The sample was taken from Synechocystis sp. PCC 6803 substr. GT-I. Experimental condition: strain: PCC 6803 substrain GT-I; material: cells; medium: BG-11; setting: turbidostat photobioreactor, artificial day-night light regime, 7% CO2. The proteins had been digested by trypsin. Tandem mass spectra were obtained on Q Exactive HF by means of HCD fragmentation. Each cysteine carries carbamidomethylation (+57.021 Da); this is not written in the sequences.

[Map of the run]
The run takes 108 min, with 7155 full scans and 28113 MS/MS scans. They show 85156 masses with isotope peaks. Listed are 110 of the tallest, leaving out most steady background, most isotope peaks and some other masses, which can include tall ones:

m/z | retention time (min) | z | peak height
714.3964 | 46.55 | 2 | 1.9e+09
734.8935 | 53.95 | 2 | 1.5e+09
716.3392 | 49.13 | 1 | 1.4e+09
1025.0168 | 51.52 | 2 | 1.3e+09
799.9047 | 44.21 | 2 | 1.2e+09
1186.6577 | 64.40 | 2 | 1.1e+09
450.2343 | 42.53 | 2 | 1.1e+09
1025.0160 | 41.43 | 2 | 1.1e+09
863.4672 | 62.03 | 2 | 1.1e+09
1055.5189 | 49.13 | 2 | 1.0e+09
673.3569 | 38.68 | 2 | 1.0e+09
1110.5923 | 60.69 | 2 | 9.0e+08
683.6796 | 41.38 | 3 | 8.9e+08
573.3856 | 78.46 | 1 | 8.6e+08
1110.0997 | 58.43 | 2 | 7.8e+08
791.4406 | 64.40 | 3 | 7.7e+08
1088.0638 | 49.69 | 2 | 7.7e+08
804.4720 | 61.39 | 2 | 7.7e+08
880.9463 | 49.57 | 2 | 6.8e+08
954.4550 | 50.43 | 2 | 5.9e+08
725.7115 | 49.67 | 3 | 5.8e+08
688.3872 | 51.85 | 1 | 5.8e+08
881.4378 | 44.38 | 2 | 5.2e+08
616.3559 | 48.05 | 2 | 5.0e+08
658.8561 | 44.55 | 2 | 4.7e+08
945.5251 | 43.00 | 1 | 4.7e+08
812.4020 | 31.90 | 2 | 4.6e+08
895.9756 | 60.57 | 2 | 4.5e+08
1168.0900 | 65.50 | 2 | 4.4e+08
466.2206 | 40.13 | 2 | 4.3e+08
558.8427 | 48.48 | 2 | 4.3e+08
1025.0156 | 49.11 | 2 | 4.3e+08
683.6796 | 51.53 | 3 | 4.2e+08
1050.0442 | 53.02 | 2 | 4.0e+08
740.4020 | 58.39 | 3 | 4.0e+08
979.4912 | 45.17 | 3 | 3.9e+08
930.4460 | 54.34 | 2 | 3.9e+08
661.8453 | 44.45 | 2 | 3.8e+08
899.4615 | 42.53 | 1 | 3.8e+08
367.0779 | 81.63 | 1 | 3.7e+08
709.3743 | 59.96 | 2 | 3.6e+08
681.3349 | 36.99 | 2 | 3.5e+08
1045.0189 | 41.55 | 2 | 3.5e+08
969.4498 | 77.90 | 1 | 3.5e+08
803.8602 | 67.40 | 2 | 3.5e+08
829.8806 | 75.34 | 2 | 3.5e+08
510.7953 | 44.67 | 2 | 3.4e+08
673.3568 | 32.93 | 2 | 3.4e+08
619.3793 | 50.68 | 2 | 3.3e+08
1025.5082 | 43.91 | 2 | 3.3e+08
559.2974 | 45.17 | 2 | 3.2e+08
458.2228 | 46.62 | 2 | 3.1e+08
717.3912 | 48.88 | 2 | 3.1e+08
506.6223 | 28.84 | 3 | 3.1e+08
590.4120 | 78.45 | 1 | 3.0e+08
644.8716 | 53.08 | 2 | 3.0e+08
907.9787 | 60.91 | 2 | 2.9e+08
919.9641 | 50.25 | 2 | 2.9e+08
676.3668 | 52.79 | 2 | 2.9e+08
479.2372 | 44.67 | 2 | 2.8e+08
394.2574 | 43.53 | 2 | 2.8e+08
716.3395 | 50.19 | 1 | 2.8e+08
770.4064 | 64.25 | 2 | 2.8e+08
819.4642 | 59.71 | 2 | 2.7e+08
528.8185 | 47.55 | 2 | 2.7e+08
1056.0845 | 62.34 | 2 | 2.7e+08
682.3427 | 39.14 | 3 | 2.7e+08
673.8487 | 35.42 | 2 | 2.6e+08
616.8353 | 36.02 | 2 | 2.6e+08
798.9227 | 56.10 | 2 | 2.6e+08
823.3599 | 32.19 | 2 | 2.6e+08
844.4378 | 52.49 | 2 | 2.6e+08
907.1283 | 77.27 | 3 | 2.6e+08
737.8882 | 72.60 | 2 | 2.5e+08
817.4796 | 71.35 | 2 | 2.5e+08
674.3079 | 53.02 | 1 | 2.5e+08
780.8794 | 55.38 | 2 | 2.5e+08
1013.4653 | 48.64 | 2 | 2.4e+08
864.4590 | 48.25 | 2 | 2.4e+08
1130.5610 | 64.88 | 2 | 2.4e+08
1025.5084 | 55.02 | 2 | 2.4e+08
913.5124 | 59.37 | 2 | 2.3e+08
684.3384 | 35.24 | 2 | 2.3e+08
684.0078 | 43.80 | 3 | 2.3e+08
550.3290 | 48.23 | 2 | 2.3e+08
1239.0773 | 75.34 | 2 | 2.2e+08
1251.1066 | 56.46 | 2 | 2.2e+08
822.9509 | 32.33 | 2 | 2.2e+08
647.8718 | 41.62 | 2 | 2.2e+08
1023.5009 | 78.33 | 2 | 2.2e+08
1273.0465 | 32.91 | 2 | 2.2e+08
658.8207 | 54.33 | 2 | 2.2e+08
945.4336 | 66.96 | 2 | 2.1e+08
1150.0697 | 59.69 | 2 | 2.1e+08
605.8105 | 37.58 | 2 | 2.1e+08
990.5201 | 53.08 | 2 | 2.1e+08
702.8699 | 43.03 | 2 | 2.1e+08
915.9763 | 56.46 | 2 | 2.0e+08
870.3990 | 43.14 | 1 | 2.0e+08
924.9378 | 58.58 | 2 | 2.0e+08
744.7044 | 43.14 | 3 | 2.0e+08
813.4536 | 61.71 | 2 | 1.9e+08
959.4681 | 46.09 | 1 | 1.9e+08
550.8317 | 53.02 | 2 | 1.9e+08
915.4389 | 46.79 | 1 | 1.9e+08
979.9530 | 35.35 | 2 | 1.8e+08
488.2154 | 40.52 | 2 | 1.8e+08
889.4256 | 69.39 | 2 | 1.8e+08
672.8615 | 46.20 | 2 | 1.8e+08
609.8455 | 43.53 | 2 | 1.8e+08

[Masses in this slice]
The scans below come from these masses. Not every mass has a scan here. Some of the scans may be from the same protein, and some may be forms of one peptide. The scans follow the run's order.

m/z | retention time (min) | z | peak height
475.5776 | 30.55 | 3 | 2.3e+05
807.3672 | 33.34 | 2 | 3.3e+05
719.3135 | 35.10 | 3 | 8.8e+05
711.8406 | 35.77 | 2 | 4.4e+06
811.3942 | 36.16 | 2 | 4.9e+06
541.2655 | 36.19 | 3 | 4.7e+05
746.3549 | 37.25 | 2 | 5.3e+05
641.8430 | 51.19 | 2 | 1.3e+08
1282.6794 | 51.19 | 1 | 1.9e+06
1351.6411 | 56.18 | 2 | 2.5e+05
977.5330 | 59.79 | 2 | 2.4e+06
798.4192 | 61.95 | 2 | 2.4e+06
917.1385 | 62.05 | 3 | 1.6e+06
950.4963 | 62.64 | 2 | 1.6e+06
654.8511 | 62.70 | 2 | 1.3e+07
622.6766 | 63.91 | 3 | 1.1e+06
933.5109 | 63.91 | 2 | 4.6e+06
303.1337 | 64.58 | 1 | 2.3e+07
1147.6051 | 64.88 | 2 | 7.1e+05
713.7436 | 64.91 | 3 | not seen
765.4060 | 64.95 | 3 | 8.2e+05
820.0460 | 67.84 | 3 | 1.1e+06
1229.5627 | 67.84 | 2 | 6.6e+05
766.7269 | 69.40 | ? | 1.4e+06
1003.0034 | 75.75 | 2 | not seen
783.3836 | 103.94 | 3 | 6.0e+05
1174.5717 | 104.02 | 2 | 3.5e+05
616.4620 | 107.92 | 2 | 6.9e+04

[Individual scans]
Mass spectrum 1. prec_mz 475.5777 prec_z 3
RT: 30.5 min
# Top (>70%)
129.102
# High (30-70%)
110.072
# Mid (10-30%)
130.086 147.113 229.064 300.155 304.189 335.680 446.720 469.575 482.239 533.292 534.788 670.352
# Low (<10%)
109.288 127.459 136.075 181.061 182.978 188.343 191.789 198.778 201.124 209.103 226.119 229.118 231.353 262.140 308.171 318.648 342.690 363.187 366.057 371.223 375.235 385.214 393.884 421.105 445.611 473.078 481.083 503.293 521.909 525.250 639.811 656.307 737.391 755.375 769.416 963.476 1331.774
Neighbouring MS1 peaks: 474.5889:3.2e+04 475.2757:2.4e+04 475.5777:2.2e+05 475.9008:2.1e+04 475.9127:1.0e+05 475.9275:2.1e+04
Match: MN(-nh3)KGELVHAVTDK [0.75]
Source protein: DNA-binding protein HU (hup, P73418), if the peptide is right
Peak identities: imm H = 110.07, y1-18 = 129.10, y1-17 = 130.09, y1 = 147.11, int. VT = 201.12, int. HA = 209.10, int. N(-nh3)K = 226.12, b2 = 229.06, y2 = 262.14, int. GEL = 300.16, int. VHA = 308.17, y6^2 = 335.68, y3 = 363.19, y7^2 = 385.21, b8^2 = 446.72, precursor-18^3 = 469.58, b9^2 = 482.24, y5 = 533.29, y10^2 = 534.79, b12^2 = 639.81, b6 = 656.31, y6 = 670.35, b7 = 755.38, y7 = 769.42, b9 = 963.48

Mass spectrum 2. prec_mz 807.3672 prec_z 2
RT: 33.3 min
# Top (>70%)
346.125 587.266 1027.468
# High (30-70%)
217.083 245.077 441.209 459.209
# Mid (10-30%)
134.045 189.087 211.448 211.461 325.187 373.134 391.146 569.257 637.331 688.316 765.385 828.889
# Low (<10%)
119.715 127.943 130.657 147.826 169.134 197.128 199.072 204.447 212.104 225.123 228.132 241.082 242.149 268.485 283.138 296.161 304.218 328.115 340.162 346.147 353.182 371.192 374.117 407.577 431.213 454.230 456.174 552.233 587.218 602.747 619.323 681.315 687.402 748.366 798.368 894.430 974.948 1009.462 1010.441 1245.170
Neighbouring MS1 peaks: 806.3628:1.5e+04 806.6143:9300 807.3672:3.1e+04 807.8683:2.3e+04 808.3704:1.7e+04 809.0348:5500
Match: SEELQPNQTPVQED [0.99]
Source protein: High light-inducible protein HliD (hliD, P72932)
Peak identities: y1 = 134.05, int. PV-28 = 169.13, a2 = 189.09, int. PV = 197.13, b2-18 = 199.07, int. PN = 212.10, b2 = 217.08, int. LQ = 242.15, y2-18 = 245.08, int. PVQ = 325.19, b3-18 = 328.12, int. QPN = 340.16, b3 = 346.13, int. ELQ-18 = 353.18, int. ELQ = 371.19, y3-18 = 373.13, y3-17 = 374.12, y3 = 391.15, a4 = 431.21, int. PNQT = 441.21, int. PVQE = 454.23, b4 = 459.21, b5-18 = 569.26, b5 = 587.27, int. PNQTPV = 637.33, y6 = 688.32, b7 = 798.37, b9-18 = 1009.46, b9-17 = 1010.44, b9 = 1027.47

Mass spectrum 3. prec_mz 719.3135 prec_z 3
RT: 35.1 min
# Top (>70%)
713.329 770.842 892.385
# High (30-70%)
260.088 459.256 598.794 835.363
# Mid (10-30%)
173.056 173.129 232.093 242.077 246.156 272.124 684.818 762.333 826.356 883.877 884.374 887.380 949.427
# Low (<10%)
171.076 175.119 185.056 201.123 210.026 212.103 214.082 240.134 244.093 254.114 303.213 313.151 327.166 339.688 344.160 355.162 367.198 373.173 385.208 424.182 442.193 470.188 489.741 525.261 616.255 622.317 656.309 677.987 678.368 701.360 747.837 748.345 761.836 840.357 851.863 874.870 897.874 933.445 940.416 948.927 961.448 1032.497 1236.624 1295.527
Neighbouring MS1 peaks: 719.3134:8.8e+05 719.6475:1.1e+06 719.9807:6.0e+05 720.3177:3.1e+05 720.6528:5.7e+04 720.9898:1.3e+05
Match: DGSLNEN(deam)GGDFAGQDRFEAR [0.99]
Source protein: Valine--tRNA ligase (valS, Q55522)
Peak identities: b2 = 173.06, int. SL-28 = 173.13, y1 = 175.12, int. SL = 201.12, a3 = 232.09, b3-18 = 242.08, int. NE = 244.09, y2 = 246.16, b3 = 260.09, y5^2 = 339.69, b4-18 = 355.16, b4 = 373.17, b5-17 = 470.19, y8^2 = 489.74, y9^2 = 525.26, y10^2 = 598.79, b6 = 616.26, y11^2 = 656.31, y5 = 678.37, y12^2 = 684.82, y13^2 = 713.33, y14-18^2 = 761.84, y14-17^2 = 762.33, y14^2 = 770.84, y15-18^2 = 826.36, y15^2 = 835.36, y16-17^2 = 883.88, y16-17^2 isotope = 884.37, y16^2 = 892.39, y17-17^2 = 940.42, y17^2 = 948.93, y17^2 isotope = 949.43, y8-17 = 961.45

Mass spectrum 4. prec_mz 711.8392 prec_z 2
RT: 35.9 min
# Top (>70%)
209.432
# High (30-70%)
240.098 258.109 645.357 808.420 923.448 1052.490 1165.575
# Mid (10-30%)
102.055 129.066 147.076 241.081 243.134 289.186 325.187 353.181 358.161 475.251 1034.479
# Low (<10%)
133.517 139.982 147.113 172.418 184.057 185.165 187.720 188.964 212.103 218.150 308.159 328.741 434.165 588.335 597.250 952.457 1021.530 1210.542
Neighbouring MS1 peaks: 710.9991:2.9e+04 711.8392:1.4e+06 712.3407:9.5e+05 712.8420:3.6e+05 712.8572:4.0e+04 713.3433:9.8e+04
Match: EQIEDYGLGEAAK [0.99]
Source protein: Valine--tRNA ligase (valS, Q55522)
Peak identities: a1 = 102.06, y1 = 147.11, y2 = 218.15, b2-18 = 240.10, b2-17 = 241.08, int. IE = 243.13, b2 = 258.11, y3 = 289.19, b3-18 = 353.18, int. IED = 358.16, y5 = 475.25, y6 = 588.34, b5-18 = 597.25, y7 = 645.36, y8 = 808.42, y9 = 923.45, y10-18 = 1034.48, y10 = 1052.49, y11 = 1165.58

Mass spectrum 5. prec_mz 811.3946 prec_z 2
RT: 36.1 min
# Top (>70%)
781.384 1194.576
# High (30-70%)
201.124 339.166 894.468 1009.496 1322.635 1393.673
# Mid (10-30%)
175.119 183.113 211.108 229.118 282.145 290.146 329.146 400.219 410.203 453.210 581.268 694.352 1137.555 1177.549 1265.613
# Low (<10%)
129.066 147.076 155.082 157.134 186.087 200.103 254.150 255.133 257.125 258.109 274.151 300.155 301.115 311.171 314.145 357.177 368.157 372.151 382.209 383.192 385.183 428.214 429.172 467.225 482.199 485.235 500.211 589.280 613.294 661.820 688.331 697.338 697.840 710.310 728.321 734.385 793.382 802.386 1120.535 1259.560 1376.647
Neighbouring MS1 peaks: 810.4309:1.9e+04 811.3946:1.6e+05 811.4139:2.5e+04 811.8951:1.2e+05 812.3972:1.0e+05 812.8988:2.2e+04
Match: EVAGAGQDISLQYDR [0.99]
Source protein: Valine--tRNA ligase (valS, Q55522)
Peak identities: int. AG = 129.07, y1 = 175.12, int. GQ = 186.09, int. AGA = 200.10, a2 = 201.12, b2-18 = 211.11, b2 = 229.12, int. AGQ = 257.13, b3-18 = 282.15, y2 = 290.15, b3 = 300.16, int. GQD = 301.12, int. GAGQ = 314.15, b4-18 = 339.17, b4 = 357.18, int. AGQD = 372.15, a5 = 400.22, b5-18 = 410.20, b5 = 428.21, y3 = 453.21, b6-18 = 467.23, b6 = 485.24, y4 = 581.27, y10-17^2 = 589.28, b7 = 613.29, y12^2 = 661.82, y13-18^2 = 688.33, y5 = 694.35, y13^2 = 697.34, y13^2 isotope = 697.84, b8-18 = 710.31, b8 = 728.32, y6 = 781.38, precursor-18^2 = 802.39, y7 = 894.47, y8 = 1009.50, y9-17 = 1120.54, y9 = 1137.56, y10-17 = 1177.55, y10 = 1194.58, y11 = 1265.61, y12 = 1322.64, y13-17 = 1376.65, y13 = 1393.67

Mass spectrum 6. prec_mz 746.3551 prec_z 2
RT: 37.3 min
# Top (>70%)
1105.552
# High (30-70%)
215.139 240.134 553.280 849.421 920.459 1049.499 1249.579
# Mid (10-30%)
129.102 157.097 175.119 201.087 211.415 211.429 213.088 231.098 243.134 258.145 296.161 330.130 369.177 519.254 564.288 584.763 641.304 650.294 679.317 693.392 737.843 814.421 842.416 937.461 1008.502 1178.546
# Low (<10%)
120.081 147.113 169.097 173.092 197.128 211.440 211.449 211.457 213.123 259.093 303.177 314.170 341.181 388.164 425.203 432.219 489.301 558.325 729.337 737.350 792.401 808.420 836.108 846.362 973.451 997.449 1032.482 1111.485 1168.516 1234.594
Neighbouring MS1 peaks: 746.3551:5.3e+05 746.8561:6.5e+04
Match: EIAEEAGIDNFQR [0.99]
Source protein: Ferrochelatase (hemH, P54225)
Peak identities: imm F = 120.08, y1 = 175.12, a2 = 215.14, b2 = 243.13, b3-18 = 296.16, y2 = 303.18, b3 = 314.17, int. AEE = 330.13, b4-18 = 425.20, y4 = 564.29, y5 = 679.32, precursor-18^2 = 737.35, precursor-17^2 = 737.84, y6 = 792.40, y7 = 849.42, y8 = 920.46, y9-17 = 1032.48, y9 = 1049.50, y10 = 1178.55, y11 = 1249.58

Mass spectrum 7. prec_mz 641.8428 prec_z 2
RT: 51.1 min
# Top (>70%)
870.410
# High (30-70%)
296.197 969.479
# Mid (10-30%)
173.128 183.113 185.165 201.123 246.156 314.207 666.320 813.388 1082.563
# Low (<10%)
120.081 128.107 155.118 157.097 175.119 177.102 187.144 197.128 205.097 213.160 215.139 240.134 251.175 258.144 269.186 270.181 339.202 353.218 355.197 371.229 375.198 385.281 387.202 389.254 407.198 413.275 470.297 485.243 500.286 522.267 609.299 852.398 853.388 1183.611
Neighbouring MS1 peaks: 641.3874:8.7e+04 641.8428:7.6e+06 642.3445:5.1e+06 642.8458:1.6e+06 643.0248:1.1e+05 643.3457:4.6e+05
Match: VTLVGFGSFEAR [0.99]
Source protein: DNA-binding protein HU (hup, P73418)
Peak identities: imm F = 120.08, int. VG = 157.10, a2 = 173.13, y1 = 175.12, int. GF-28 = 177.10, b2-18 = 183.11, int. LV-28 = 185.17, int. TL-28 = 187.14, int. TL-18 = 197.13, b2 = 201.12, int. GF = 205.10, int. LV = 213.16, int. TL = 215.14, y2 = 246.16, int. LVG = 270.18, b3-18 = 296.20, b3 = 314.21, int. TLVG = 371.23, y3 = 375.20, a4 = 385.28, y7^2 = 407.20, b4 = 413.28, b5 = 470.30, y9^2 = 485.24, y4 = 522.27, y5 = 609.30, y6 = 666.32, y7 = 813.39, y8-18 = 852.40, y8-17 = 853.39, y8 = 870.41, y9 = 969.48, y10 = 1082.56, y11 = 1183.61

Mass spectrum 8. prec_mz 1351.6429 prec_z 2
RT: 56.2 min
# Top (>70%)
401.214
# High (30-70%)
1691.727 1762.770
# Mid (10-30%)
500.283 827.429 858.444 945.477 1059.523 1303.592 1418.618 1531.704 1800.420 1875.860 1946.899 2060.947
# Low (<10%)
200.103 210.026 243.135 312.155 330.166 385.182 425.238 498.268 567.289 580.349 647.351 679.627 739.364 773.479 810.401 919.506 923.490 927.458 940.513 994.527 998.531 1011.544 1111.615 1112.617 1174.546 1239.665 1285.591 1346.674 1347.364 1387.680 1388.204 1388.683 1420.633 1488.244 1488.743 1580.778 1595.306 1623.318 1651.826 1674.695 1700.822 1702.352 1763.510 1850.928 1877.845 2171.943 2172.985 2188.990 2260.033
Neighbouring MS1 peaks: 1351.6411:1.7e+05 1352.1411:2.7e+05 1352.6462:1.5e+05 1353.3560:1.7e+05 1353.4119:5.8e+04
Match: IESLAQNALACLDEDNSPNFVPER [0.99]
Source protein: Valine--tRNA ligase (valS, Q55522)
Peak identities: int. AQ = 200.10, b2 = 243.14, b3-18 = 312.16, b3 = 330.17, int. AQNA = 385.18, y3 = 401.21, b4-18 = 425.24, y4 = 500.28, y5 = 647.35, b7-17 = 739.36, b8-17 = 810.40, b8 = 827.43, y7 = 858.44, b9-17 = 923.49, y8-18 = 927.46, b9 = 940.51, y8 = 945.48, b10-17 = 994.53, b10 = 1011.54, y9 = 1059.52, y10 = 1174.55, y11-18 = 1285.59, y11 = 1303.59, y12 = 1418.62, y13 = 1531.70, y14-17 = 1674.70, y14 = 1691.73, y15 = 1762.77, y16 = 1875.86, y17 = 1946.90, y18 = 2060.95, y19-17 = 2171.94, y19 = 2188.99, y20 = 2260.03

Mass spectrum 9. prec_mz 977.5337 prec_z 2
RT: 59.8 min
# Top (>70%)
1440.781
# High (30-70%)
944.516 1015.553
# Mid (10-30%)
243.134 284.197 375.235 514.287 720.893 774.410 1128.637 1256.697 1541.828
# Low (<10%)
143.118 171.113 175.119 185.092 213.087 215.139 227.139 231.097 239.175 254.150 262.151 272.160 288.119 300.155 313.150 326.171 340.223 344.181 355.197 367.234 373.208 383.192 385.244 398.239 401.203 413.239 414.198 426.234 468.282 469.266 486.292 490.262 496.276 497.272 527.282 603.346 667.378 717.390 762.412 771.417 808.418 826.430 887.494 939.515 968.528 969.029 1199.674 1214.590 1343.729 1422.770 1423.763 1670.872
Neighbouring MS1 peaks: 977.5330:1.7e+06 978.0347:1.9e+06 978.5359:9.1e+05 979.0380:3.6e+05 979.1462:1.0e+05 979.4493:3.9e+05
Match: GLLETPSGAIAGLGNLDLSR [0.99]
Source protein: Bifunctional NAD(P)H-hydrate repair enzyme Nnr (nnr, P74217)
Peak identities: a2 = 143.12, b2 = 171.11, y1 = 175.12, int. PS = 185.09, int. ET-18 = 213.09, int. LE-28 = 215.14, int. ET = 231.10, int. LE = 243.13, y2 = 262.15, b3 = 284.20, int. PSGA = 313.15, int. LET-18 = 326.17, int. LET = 344.18, y3 = 375.24, a4 = 385.24, int. LGNL = 398.24, b4 = 413.24, int. PSGAI = 426.23, a5 = 486.29, y4 = 490.26, b5-18 = 496.28, int. PSGAIA = 497.27, b5 = 514.29, y5 = 603.35, y6 = 717.39, y15^2 = 720.89, y16-18^2 = 762.41, y16^2 = 771.42, y7 = 774.41, b9-18 = 808.42, b9 = 826.43, y8 = 887.49, b10 = 939.52, y9 = 944.52, precursor-18^2 = 968.53, precursor-17^2 = 969.03, y10 = 1015.55, y11 = 1128.64, y12 = 1199.67, y13 = 1256.70, y14 = 1343.73, y15-18 = 1422.77, y15-17 = 1423.76, y15 = 1440.78, y16 = 1541.83, y17 = 1670.87

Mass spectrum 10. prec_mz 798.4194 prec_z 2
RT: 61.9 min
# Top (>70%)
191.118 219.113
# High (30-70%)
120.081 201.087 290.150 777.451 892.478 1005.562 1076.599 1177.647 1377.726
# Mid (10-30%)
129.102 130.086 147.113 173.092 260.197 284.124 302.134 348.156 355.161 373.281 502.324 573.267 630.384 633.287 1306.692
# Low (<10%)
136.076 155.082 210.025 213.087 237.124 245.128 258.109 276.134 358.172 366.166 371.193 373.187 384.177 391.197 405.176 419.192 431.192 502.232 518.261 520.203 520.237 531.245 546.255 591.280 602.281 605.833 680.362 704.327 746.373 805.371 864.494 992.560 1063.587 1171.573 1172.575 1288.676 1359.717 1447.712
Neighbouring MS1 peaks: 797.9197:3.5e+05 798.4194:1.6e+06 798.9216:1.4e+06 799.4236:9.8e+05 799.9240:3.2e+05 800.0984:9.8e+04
Match: AFAETALDFQELLK [0.99]
Source protein: Slr0723 protein (slr0723, P72668)
Peak identities: imm F = 120.08, y1-18 = 129.10, y1-17 = 130.09, y1 = 147.11, int. TA-18 = 155.08, int. TA = 173.09, a2 = 191.12, int. AE = 201.09, b2 = 219.11, int. QE = 258.11, y2 = 260.20, int. FQ = 276.13, int. AET-18 = 284.12, b3 = 290.15, int. AET = 302.13, int. FAE = 348.16, int. QEL = 371.19, y3 = 373.28, a4 = 391.20, int. FQE = 405.18, b4 = 419.19, b5-18 = 502.23, y4 = 502.32, int. FQEL = 518.26, int. DFQE = 520.20, b5 = 520.24, b6-18 = 573.27, b6 = 591.28, y5 = 630.38, y12-18^2 = 680.36, y6 = 777.45, y7 = 892.48, y8 = 1005.56, y9 = 1076.60, y10 = 1177.65, y11-18 = 1288.68, y11 = 1306.69, y12-18 = 1359.72, y12 = 1377.73

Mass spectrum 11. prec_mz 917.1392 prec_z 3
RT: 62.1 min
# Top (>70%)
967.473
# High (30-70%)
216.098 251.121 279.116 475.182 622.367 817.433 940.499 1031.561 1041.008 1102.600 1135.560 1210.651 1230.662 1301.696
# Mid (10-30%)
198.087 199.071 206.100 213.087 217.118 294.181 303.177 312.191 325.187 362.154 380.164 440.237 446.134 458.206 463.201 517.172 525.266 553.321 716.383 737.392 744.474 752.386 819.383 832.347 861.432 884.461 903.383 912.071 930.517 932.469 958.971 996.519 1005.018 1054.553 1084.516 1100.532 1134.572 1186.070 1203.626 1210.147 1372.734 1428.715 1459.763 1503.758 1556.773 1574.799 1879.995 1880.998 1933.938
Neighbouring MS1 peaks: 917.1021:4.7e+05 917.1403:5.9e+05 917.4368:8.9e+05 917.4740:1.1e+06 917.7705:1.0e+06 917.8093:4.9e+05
Match: NTDPTIVEPLIQSLQTDFN(deam)GYVRK [0.99]
Source protein: Slr1098 protein (slr1098, P72742)
Peak identities: b2-18 = 198.09, b2-17 = 199.07, b2 = 216.10, int. PTI-18 = 294.18, y5-17^2 = 303.18, int. PTI = 312.19, y5 = 622.37, y6 = 737.39, y7 = 884.46, y16^2 = 940.50, b9 = 967.47, y17^2 = 1005.02, y18^2 = 1054.55, y9 = 1100.53, y21^2 = 1210.15, y21^2 isotope = 1210.65, y12 = 1428.72, y13 = 1556.77, y16 = 1880.00, y16 isotope = 1881.00

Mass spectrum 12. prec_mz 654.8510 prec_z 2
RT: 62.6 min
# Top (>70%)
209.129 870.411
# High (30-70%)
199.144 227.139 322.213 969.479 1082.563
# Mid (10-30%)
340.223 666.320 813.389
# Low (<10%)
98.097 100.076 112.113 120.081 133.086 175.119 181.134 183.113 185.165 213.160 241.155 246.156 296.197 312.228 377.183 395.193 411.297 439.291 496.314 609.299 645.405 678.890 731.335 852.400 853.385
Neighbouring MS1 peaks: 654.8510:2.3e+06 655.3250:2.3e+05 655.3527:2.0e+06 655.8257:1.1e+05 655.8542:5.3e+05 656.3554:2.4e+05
Relative to scan 7, the neutral mass is about 26.02 Da heavier. Recurring here: that scan's y1, y2, y5, y6, y7, y8, y9 and y10. Shifted by that mass: that scan's b2 to 227.14, b3 to 340.22, b4 to 439.29, b5 to 496.31.
Match: (+26)-VTLVGFGSFEAR [0.85]
Source protein: DNA-binding protein HU (hup, P73418)
Peak identities: a1 = 98.10, imm F = 120.08, y1 = 175.12, int. LV-28 = 185.17, a2 = 199.14, b2-18 = 209.13, int. LV = 213.16, b2 = 227.14, y2 = 246.16, a3 = 312.23, b3-18 = 322.21, b3 = 340.22, a4 = 411.30, b4 = 439.29, b5 = 496.31, y5 = 609.30, y6 = 666.32, y7 = 813.39, y8-18 = 852.40, y8-17 = 853.39, y8 = 870.41, y9 = 969.48, y10 = 1082.56

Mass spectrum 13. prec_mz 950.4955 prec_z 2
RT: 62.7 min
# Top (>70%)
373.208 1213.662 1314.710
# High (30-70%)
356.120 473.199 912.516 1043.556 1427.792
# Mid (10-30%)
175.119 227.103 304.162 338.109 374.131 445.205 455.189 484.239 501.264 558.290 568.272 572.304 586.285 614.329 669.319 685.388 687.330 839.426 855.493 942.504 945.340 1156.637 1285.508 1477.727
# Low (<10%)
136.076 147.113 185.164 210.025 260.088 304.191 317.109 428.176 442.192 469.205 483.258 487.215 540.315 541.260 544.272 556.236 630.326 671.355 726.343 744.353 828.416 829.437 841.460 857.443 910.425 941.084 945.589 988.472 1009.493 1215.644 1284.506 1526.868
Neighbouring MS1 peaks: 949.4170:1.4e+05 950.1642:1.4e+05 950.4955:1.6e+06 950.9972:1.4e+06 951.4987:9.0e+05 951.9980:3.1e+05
Match: GGSGDVLTGLMGGILAQPEK [0.99]
Source protein: Bifunctional NAD(P)H-hydrate repair enzyme Nnr (nnr, P74217)
Peak identities: y1 = 147.11, int. PE = 227.10, int. SGD = 260.09, int. GSGD = 317.11, b5-18 = 356.12, y3 = 373.21, b5 = 374.13, a6 = 445.21, b6-18 = 455.19, b6 = 473.20, y4-18 = 483.26, y4-17 = 484.24, y4 = 501.26, a7 = 558.29, b7-18 = 568.27, y5 = 572.30, b7 = 586.29, b8-18 = 669.32, y6 = 685.39, b8 = 687.33, b9-18 = 726.34, b9 = 744.35, a10 = 829.44, b10-18 = 839.43, y8 = 855.49, b10 = 857.44, y9 = 912.52, b11 = 988.47, y10 = 1043.56, y11 = 1156.64, y12 = 1213.66, y13 = 1314.71, y14 = 1427.79, y15 = 1526.87

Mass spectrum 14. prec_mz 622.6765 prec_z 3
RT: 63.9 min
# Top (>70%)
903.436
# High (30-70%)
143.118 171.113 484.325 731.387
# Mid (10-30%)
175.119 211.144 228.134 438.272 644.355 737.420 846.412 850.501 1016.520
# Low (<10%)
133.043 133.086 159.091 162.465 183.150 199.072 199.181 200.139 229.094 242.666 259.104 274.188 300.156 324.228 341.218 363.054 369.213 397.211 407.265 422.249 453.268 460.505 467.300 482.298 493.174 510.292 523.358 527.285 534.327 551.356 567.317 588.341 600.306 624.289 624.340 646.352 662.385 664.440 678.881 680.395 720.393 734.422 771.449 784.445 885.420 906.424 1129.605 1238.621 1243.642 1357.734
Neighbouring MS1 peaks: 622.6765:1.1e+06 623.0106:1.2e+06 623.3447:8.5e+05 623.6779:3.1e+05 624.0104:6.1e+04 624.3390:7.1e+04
Match: AVEPLINLLGDSCPLVR [0.99]
Source protein: Slr1098 protein (slr1098, P72742)
Peak identities: imm C(cam) = 133.04, a2 = 143.12, b2 = 171.11, y1 = 175.12, int. PL-28 = 183.15, int. IN-28 = 200.14, int. PL = 211.14, int. IN = 228.13, y4^2 = 242.67, y2 = 274.19, b3 = 300.16, int. PLI = 324.23, int. LIN = 341.22, a4 = 369.21, b4 = 397.21, int. PLIN = 438.27, int. EPLI = 453.27, y4-17 = 467.30, a5 = 482.30, y4 = 484.33, b5 = 510.29, int. PLINL = 551.36, y5 = 644.36, int. PLINLL = 664.44, b7-17 = 720.39, y6 = 731.39, b7 = 737.42, y7 = 846.41, b8 = 850.50, y8-18 = 885.42, y8 = 903.44, y9 = 1016.52, y10 = 1129.61, y11 = 1243.64

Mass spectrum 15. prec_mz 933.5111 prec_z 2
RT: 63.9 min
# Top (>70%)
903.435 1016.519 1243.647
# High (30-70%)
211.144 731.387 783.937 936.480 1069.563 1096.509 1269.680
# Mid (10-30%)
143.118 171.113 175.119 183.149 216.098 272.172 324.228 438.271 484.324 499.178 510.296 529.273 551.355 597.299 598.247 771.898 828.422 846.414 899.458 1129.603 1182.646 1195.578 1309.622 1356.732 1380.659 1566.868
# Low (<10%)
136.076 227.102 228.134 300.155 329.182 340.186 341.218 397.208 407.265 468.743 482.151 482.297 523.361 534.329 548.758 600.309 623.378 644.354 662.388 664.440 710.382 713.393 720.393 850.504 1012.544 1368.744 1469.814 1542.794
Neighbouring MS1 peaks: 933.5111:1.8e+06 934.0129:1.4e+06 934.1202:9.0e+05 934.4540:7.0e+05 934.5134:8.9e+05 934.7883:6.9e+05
The same neutral mass as scan 14, at another charge and at about the same time. The peaks in common include scan 14's y4, y5, y6, y7, y8, y9, y10 and y11.
Match: AVEPLINLLGDSCPLVR [0.99]
Source protein: Slr1098 protein (slr1098, P72742)
Peak identities: a2 = 143.12, b2 = 171.11, y1 = 175.12, int. PL-28 = 183.15, int. PL = 211.14, int. EP = 227.10, int. IN = 228.13, b3 = 300.16, int. PLI = 324.23, int. EPL = 340.19, int. LIN = 341.22, b4 = 397.21, int. PLIN = 438.27, a5 = 482.30, y4 = 484.32, b5 = 510.30, int. PLINL = 551.36, b6 = 623.38, y5 = 644.35, int. PLINLL = 664.44, b7-17 = 720.39, y6 = 731.39, y14^2 = 783.94, y7 = 846.41, b8 = 850.50, y8 = 903.44, y9 = 1016.52, y10 = 1129.60, y11 = 1243.65, y12 = 1356.73, y13 = 1469.81, y14 = 1566.87
Apparently also in the isolation window: SQLTYDDIVNTGLANVCPEISSFTR (3+), giving b2 = 216.10, b3 = 329.18, y5 = 597.30, y6 = 710.38, y8 = 936.48, y9 = 1096.51, y10 = 1195.58, y11 = 1309.62, y12 = 1380.66

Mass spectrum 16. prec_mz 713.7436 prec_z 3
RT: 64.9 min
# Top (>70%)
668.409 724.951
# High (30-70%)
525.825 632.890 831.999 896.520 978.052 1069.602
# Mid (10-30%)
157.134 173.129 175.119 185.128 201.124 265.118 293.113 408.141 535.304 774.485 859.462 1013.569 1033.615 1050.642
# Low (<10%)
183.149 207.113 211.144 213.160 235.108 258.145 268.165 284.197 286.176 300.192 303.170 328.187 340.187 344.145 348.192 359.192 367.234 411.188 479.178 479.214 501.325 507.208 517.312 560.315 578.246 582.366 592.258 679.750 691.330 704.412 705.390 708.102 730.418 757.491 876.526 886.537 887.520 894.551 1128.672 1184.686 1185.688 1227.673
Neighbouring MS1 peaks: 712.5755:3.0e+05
Match: LAYEDVIATIPPLIEGLRR [0.99]
Source protein: Slr1098 protein (slr1098, P72742)
Peak identities: a2 = 157.13, y1 = 175.12, int. IP-28 = 183.15, b2 = 185.13, int. AY-28 = 207.11, int. IP = 211.14, int. VI = 213.16, int. AY = 235.11, int. YE-28 = 265.12, int. IAT-18 = 268.17, int. VIA = 284.20, int. IAT = 286.18, int. YE = 293.11, int. DVI = 328.19, int. EDV = 344.15, b3 = 348.19, int. YED = 408.14, int. AYED = 479.18, y4 = 501.33, int. YEDV = 507.21, y9-17^2 = 517.31, y9^2 = 525.83, y10^2 = 582.37, b5 = 592.26, y11^2 = 632.89, y12^2 = 668.41, b6 = 691.33, y13^2 = 724.95, y14^2 = 774.49, y15^2 = 832.00, y16-18^2 = 887.52, y16^2 = 896.52, y17^2 = 978.05, y18^2 = 1013.57, y9-17 = 1033.62, y9 = 1050.64

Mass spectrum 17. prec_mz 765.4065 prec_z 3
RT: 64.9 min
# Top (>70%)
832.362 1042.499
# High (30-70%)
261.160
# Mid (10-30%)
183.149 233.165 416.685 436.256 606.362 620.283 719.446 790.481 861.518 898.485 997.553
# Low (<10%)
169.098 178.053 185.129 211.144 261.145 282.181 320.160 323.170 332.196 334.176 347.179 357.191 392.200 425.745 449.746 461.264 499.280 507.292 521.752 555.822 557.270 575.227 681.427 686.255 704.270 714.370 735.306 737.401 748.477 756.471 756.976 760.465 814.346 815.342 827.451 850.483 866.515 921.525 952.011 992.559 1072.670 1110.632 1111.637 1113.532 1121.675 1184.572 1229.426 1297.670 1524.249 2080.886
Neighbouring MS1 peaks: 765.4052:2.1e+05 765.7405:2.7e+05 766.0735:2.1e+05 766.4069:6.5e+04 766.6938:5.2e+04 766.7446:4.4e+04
Match: FLMPPGAIAVLAAPIPDCQGQK [0.99]
Source protein: peptidoglycan lytic exotransglycosylase (mltA, Q55666)
Peak identities: int. AP = 169.10, int. PI-28 = 183.15, int. AI = 185.13, int. PI = 211.14, a2 = 233.17, b2 = 261.16, int. API = 282.18, int. PPGA = 323.17, y3 = 332.20, b3 = 392.20, y7^2 = 416.69, int. PPGAI = 436.26, int. PPGAIA = 507.29, y9^2 = 521.75, y10^2 = 557.27, y5 = 620.28, int. PDCQGQ = 686.26, b7 = 714.37, y6 = 735.31, y7-18 = 814.35, y7-17 = 815.34, b8 = 827.45, y7 = 832.36, b9 = 898.49, y19^2 = 952.01, b10 = 997.55, y9 = 1042.50, b11 = 1110.63, b11 isotope = 1111.64, y10 = 1113.53, y11 = 1184.57, y12 = 1297.67

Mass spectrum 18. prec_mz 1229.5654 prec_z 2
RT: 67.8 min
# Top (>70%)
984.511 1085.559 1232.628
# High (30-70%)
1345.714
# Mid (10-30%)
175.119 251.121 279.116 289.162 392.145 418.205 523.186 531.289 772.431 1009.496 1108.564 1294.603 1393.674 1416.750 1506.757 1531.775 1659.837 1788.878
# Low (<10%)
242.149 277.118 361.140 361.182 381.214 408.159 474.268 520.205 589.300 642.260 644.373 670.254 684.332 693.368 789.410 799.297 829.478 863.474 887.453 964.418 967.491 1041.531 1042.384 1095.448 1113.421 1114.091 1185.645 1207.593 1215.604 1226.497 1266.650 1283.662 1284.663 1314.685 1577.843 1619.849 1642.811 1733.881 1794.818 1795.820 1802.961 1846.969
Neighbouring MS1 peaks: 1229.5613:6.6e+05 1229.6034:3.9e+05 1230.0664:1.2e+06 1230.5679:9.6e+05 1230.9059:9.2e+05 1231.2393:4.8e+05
Match: MFEDFEQDALFTPDQLLENR [0.99]
Source protein: Slr0650 protein (slr0650, Q55730)
Peak identities: y1 = 175.12, int. QL = 242.15, a2 = 251.12, int. FE = 277.12, b2 = 279.12, y2 = 289.16, int. FED = 392.15, b3 = 408.16, y3 = 418.21, int. DFEQ = 520.21, b4 = 523.19, y4 = 531.29, a5 = 642.26, y5 = 644.37, b5 = 670.25, y6 = 772.43, b6 = 799.30, y7 = 887.45, y8-17 = 967.49, y8 = 984.51, b8 = 1042.38, y9 = 1085.56, b9 = 1113.42, y10-17 = 1215.60, b10 = 1226.50, y10 = 1232.63, y11 = 1345.71, y12 = 1416.75, y13 = 1531.78, y14-17 = 1642.81, y14 = 1659.84, y15 = 1788.88

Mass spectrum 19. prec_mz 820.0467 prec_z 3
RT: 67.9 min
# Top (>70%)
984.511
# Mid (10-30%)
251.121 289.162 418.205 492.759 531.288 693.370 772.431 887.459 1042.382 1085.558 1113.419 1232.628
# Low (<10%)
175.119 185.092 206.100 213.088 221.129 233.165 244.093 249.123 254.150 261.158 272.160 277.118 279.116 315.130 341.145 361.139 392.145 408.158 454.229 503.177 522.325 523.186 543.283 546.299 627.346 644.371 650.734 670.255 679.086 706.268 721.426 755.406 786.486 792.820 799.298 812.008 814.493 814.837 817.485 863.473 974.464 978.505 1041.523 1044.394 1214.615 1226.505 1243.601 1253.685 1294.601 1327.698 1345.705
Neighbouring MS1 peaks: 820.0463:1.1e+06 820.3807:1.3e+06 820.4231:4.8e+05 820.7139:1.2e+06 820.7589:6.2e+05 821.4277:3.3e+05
The same neutral mass as scan 18, in a different charge state and at about the same time. Shared peaks include scan 18's y4, y5, y6, y7, y8, y9, y10 and y11.
Match: MFEDFEQDALFTPDQLLENR [0.99]
Source protein: Slr0650 protein (slr0650, Q55730)
Peak identities: y1 = 175.12, int. PD-28 = 185.09, int. PD = 213.09, int. FT-28 = 221.13, int. LF-28 = 233.17, int. QD = 244.09, int. FT = 249.12, a2 = 251.12, int. LF = 261.16, int. FE = 277.12, b2 = 279.12, y2 = 289.16, int. QDA = 315.13, int. PDQ = 341.15, int. FED = 392.15, b3 = 408.16, y3 = 418.21, int. PDQL = 454.23, y8^2 = 492.76, b4 = 523.19, y4 = 531.29, y9^2 = 543.28, y5-17 = 627.35, y5 = 644.37, b5 = 670.26, y6-17 = 755.41, y6 = 772.43, b6 = 799.30, y7 = 887.46, y8 = 984.51, b8 = 1042.38, y9 = 1085.56, b9 = 1113.42, y10-18 = 1214.62, b10 = 1226.51, y10 = 1232.63, y11-18 = 1327.70, y11 = 1345.71

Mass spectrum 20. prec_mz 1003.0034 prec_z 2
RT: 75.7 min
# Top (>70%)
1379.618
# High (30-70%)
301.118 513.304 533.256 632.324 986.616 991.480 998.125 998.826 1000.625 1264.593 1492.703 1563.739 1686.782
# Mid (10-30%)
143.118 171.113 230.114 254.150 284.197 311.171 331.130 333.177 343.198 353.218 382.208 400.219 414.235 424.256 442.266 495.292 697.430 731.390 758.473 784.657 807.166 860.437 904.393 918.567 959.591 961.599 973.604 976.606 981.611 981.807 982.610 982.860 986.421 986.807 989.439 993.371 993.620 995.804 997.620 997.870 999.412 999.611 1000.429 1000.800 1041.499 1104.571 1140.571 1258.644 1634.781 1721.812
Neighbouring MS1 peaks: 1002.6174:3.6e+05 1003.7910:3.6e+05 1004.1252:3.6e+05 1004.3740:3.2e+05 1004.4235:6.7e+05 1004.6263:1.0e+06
Match: AVISAAIDCIMEVVAEGEK [0.99]
Source protein: DNA-binding protein HU (hup, P73418)
Peak identities: a2 = 143.12, b2 = 171.11, int. SAA = 230.11, b3 = 284.20, y3 = 333.18, int. ISAA = 343.20, b4-18 = 353.22, b5-18 = 424.26, b5 = 442.27, b6-18 = 495.29, b6 = 513.30, y5 = 533.26, y6 = 632.32, y7 = 731.39, y8 = 860.44, y9 = 991.48, y10 = 1104.57, y11 = 1264.59, y12 = 1379.62, y13 = 1492.70, y14 = 1563.74, y15 = 1634.78, y16 = 1721.81

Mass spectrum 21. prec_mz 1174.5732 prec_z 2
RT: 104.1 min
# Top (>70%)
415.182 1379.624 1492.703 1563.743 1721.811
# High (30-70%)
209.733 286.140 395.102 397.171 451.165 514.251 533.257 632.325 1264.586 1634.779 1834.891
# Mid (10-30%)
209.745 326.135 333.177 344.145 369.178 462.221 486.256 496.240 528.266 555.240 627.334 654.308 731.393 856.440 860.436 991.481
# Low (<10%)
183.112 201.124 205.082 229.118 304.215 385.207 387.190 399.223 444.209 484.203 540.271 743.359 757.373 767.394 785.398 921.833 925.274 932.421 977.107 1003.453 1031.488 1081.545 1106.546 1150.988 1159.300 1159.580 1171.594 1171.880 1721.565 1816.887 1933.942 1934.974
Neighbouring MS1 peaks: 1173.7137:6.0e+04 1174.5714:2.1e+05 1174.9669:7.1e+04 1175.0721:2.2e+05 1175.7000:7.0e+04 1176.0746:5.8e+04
Compared with scan 20, the neutral mass is about 343.14 Da heavier. The peaks in common include that scan's y8, y9, y11, y12, y13, y14, y15 and y16. Shifted by that mass: that scan's b2 to 514.25 (b5 here), b3 to 627.33 (b6 here), b5 to 785.40 (b8 here), b6 to 856.44 (b9 here).
Match: EVDAVISAAIDCIMEVVAEGEK [0.99]
Source protein: DNA-binding protein HU (hup, P73418)
Peak identities: a2 = 201.12, b2 = 229.12, int. VDA = 286.14, b3-18 = 326.14, y3 = 333.18, b3 = 344.15, int. VDAV = 385.21, a4 = 387.19, b4-18 = 397.17, int. DAVI = 399.22, b4 = 415.18, y4-18 = 444.21, y4 = 462.22, a5 = 486.26, b5-18 = 496.24, b5 = 514.25, y5 = 533.26, b6 = 627.33, y6 = 632.33, y7 = 731.39, b8-18 = 767.39, b8 = 785.40, b9 = 856.44, y8 = 860.44, y9 = 991.48, y11 = 1264.59, y12 = 1379.62, y13 = 1492.70, y14 = 1563.74, y15 = 1634.78, y16 = 1721.81, y17-18 = 1816.89, y17 = 1834.89

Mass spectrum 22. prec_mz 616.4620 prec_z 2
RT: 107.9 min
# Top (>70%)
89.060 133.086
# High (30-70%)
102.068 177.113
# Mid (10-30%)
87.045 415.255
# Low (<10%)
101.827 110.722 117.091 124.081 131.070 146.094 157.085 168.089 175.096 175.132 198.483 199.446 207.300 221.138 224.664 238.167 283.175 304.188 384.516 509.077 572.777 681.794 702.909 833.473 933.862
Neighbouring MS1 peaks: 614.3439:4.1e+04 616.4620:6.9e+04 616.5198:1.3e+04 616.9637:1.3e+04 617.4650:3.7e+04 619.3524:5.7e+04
Match: no reliable match

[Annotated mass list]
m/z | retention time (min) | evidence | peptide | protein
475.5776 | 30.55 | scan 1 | MN(-nh3)KGELVHAVTDK (uncertain) | hup, if the peptide is right
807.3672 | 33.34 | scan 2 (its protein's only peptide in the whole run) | SEELQPNQTPVQED | hliD (rests on one peptide)
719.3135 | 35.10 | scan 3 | DGSLNEN(deam)GGDFAGQDRFEAR | valS
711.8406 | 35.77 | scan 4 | EQIEDYGLGEAAK | valS
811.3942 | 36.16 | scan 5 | EVAGAGQDISLQYDR | valS
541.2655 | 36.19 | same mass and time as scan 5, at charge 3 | EVAGAGQDISLQYDR | valS
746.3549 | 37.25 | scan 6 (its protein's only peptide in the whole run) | EIAEEAGIDNFQR | hemH (rests on one peptide)
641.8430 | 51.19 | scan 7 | VTLVGFGSFEAR | hup
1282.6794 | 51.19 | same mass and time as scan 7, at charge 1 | VTLVGFGSFEAR | hup
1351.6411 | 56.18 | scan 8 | IESLAQNALACLDEDNSPNFVPER | valS
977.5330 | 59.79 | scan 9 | GLLETPSGAIAGLGNLDLSR | nnr
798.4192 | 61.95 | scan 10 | AFAETALDFQELLK | Slr0723 protein (P72668)
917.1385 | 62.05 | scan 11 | NTDPTIVEPLIQSLQTDFN(deam)GYVRK | Slr1098 protein (P72742)
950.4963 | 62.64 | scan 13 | GGSGDVLTGLMGGILAQPEK | nnr
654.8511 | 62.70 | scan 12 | (+26)-VTLVGFGSFEAR | hup
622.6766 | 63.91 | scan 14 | AVEPLINLLGDSCPLVR | Slr1098 protein (P72742)
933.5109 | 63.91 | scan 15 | AVEPLINLLGDSCPLVR | Slr1098 protein (P72742)
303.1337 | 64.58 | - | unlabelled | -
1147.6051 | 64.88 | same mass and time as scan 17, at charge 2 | FLMPPGAIAVLAAPIPDCQGQK | mltA
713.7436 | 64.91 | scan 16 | LAYEDVIATIPPLIEGLRR | Slr1098 protein (P72742)
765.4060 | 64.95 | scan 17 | FLMPPGAIAVLAAPIPDCQGQK | mltA
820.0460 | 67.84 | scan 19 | MFEDFEQDALFTPDQLLENR | Slr0650 protein (Q55730)
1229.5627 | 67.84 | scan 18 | MFEDFEQDALFTPDQLLENR | Slr0650 protein (Q55730)
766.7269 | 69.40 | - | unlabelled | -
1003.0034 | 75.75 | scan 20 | AVISAAIDCIMEVVAEGEK | hup
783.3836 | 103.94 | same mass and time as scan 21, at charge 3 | EVDAVISAAIDCIMEVVAEGEK | hup
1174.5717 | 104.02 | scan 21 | EVDAVISAAIDCIMEVVAEGEK | hup
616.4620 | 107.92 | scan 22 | unlabelled | -

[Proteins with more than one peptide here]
- Scans 3, 4, 5 and 8: 4 peptides of Valine--tRNA ligase (valS, Q55522). These scans cover residues 301-320, 365-388, 569-583 and 648-660 of its 910 residues.
- Scans 7, 12, 20 and 21: 3 peptides of DNA-binding protein HU (hup, P73418). These scans cover residues 26-59 of its 100 residues. Scan 1 may belong here too.
- Scans 9 and 13: 2 peptides of Bifunctional NAD(P)H-hydrate repair enzyme Nnr (nnr, P74217). These scans cover residues 305-324 and 443-462 of its 524 residues.
- Scans 11, 14, 15 and 16: 3 peptides of Slr1098 protein (slr1098, P72742). These scans cover residues 67-83, 93-116 and 159-177 of its 252 residues.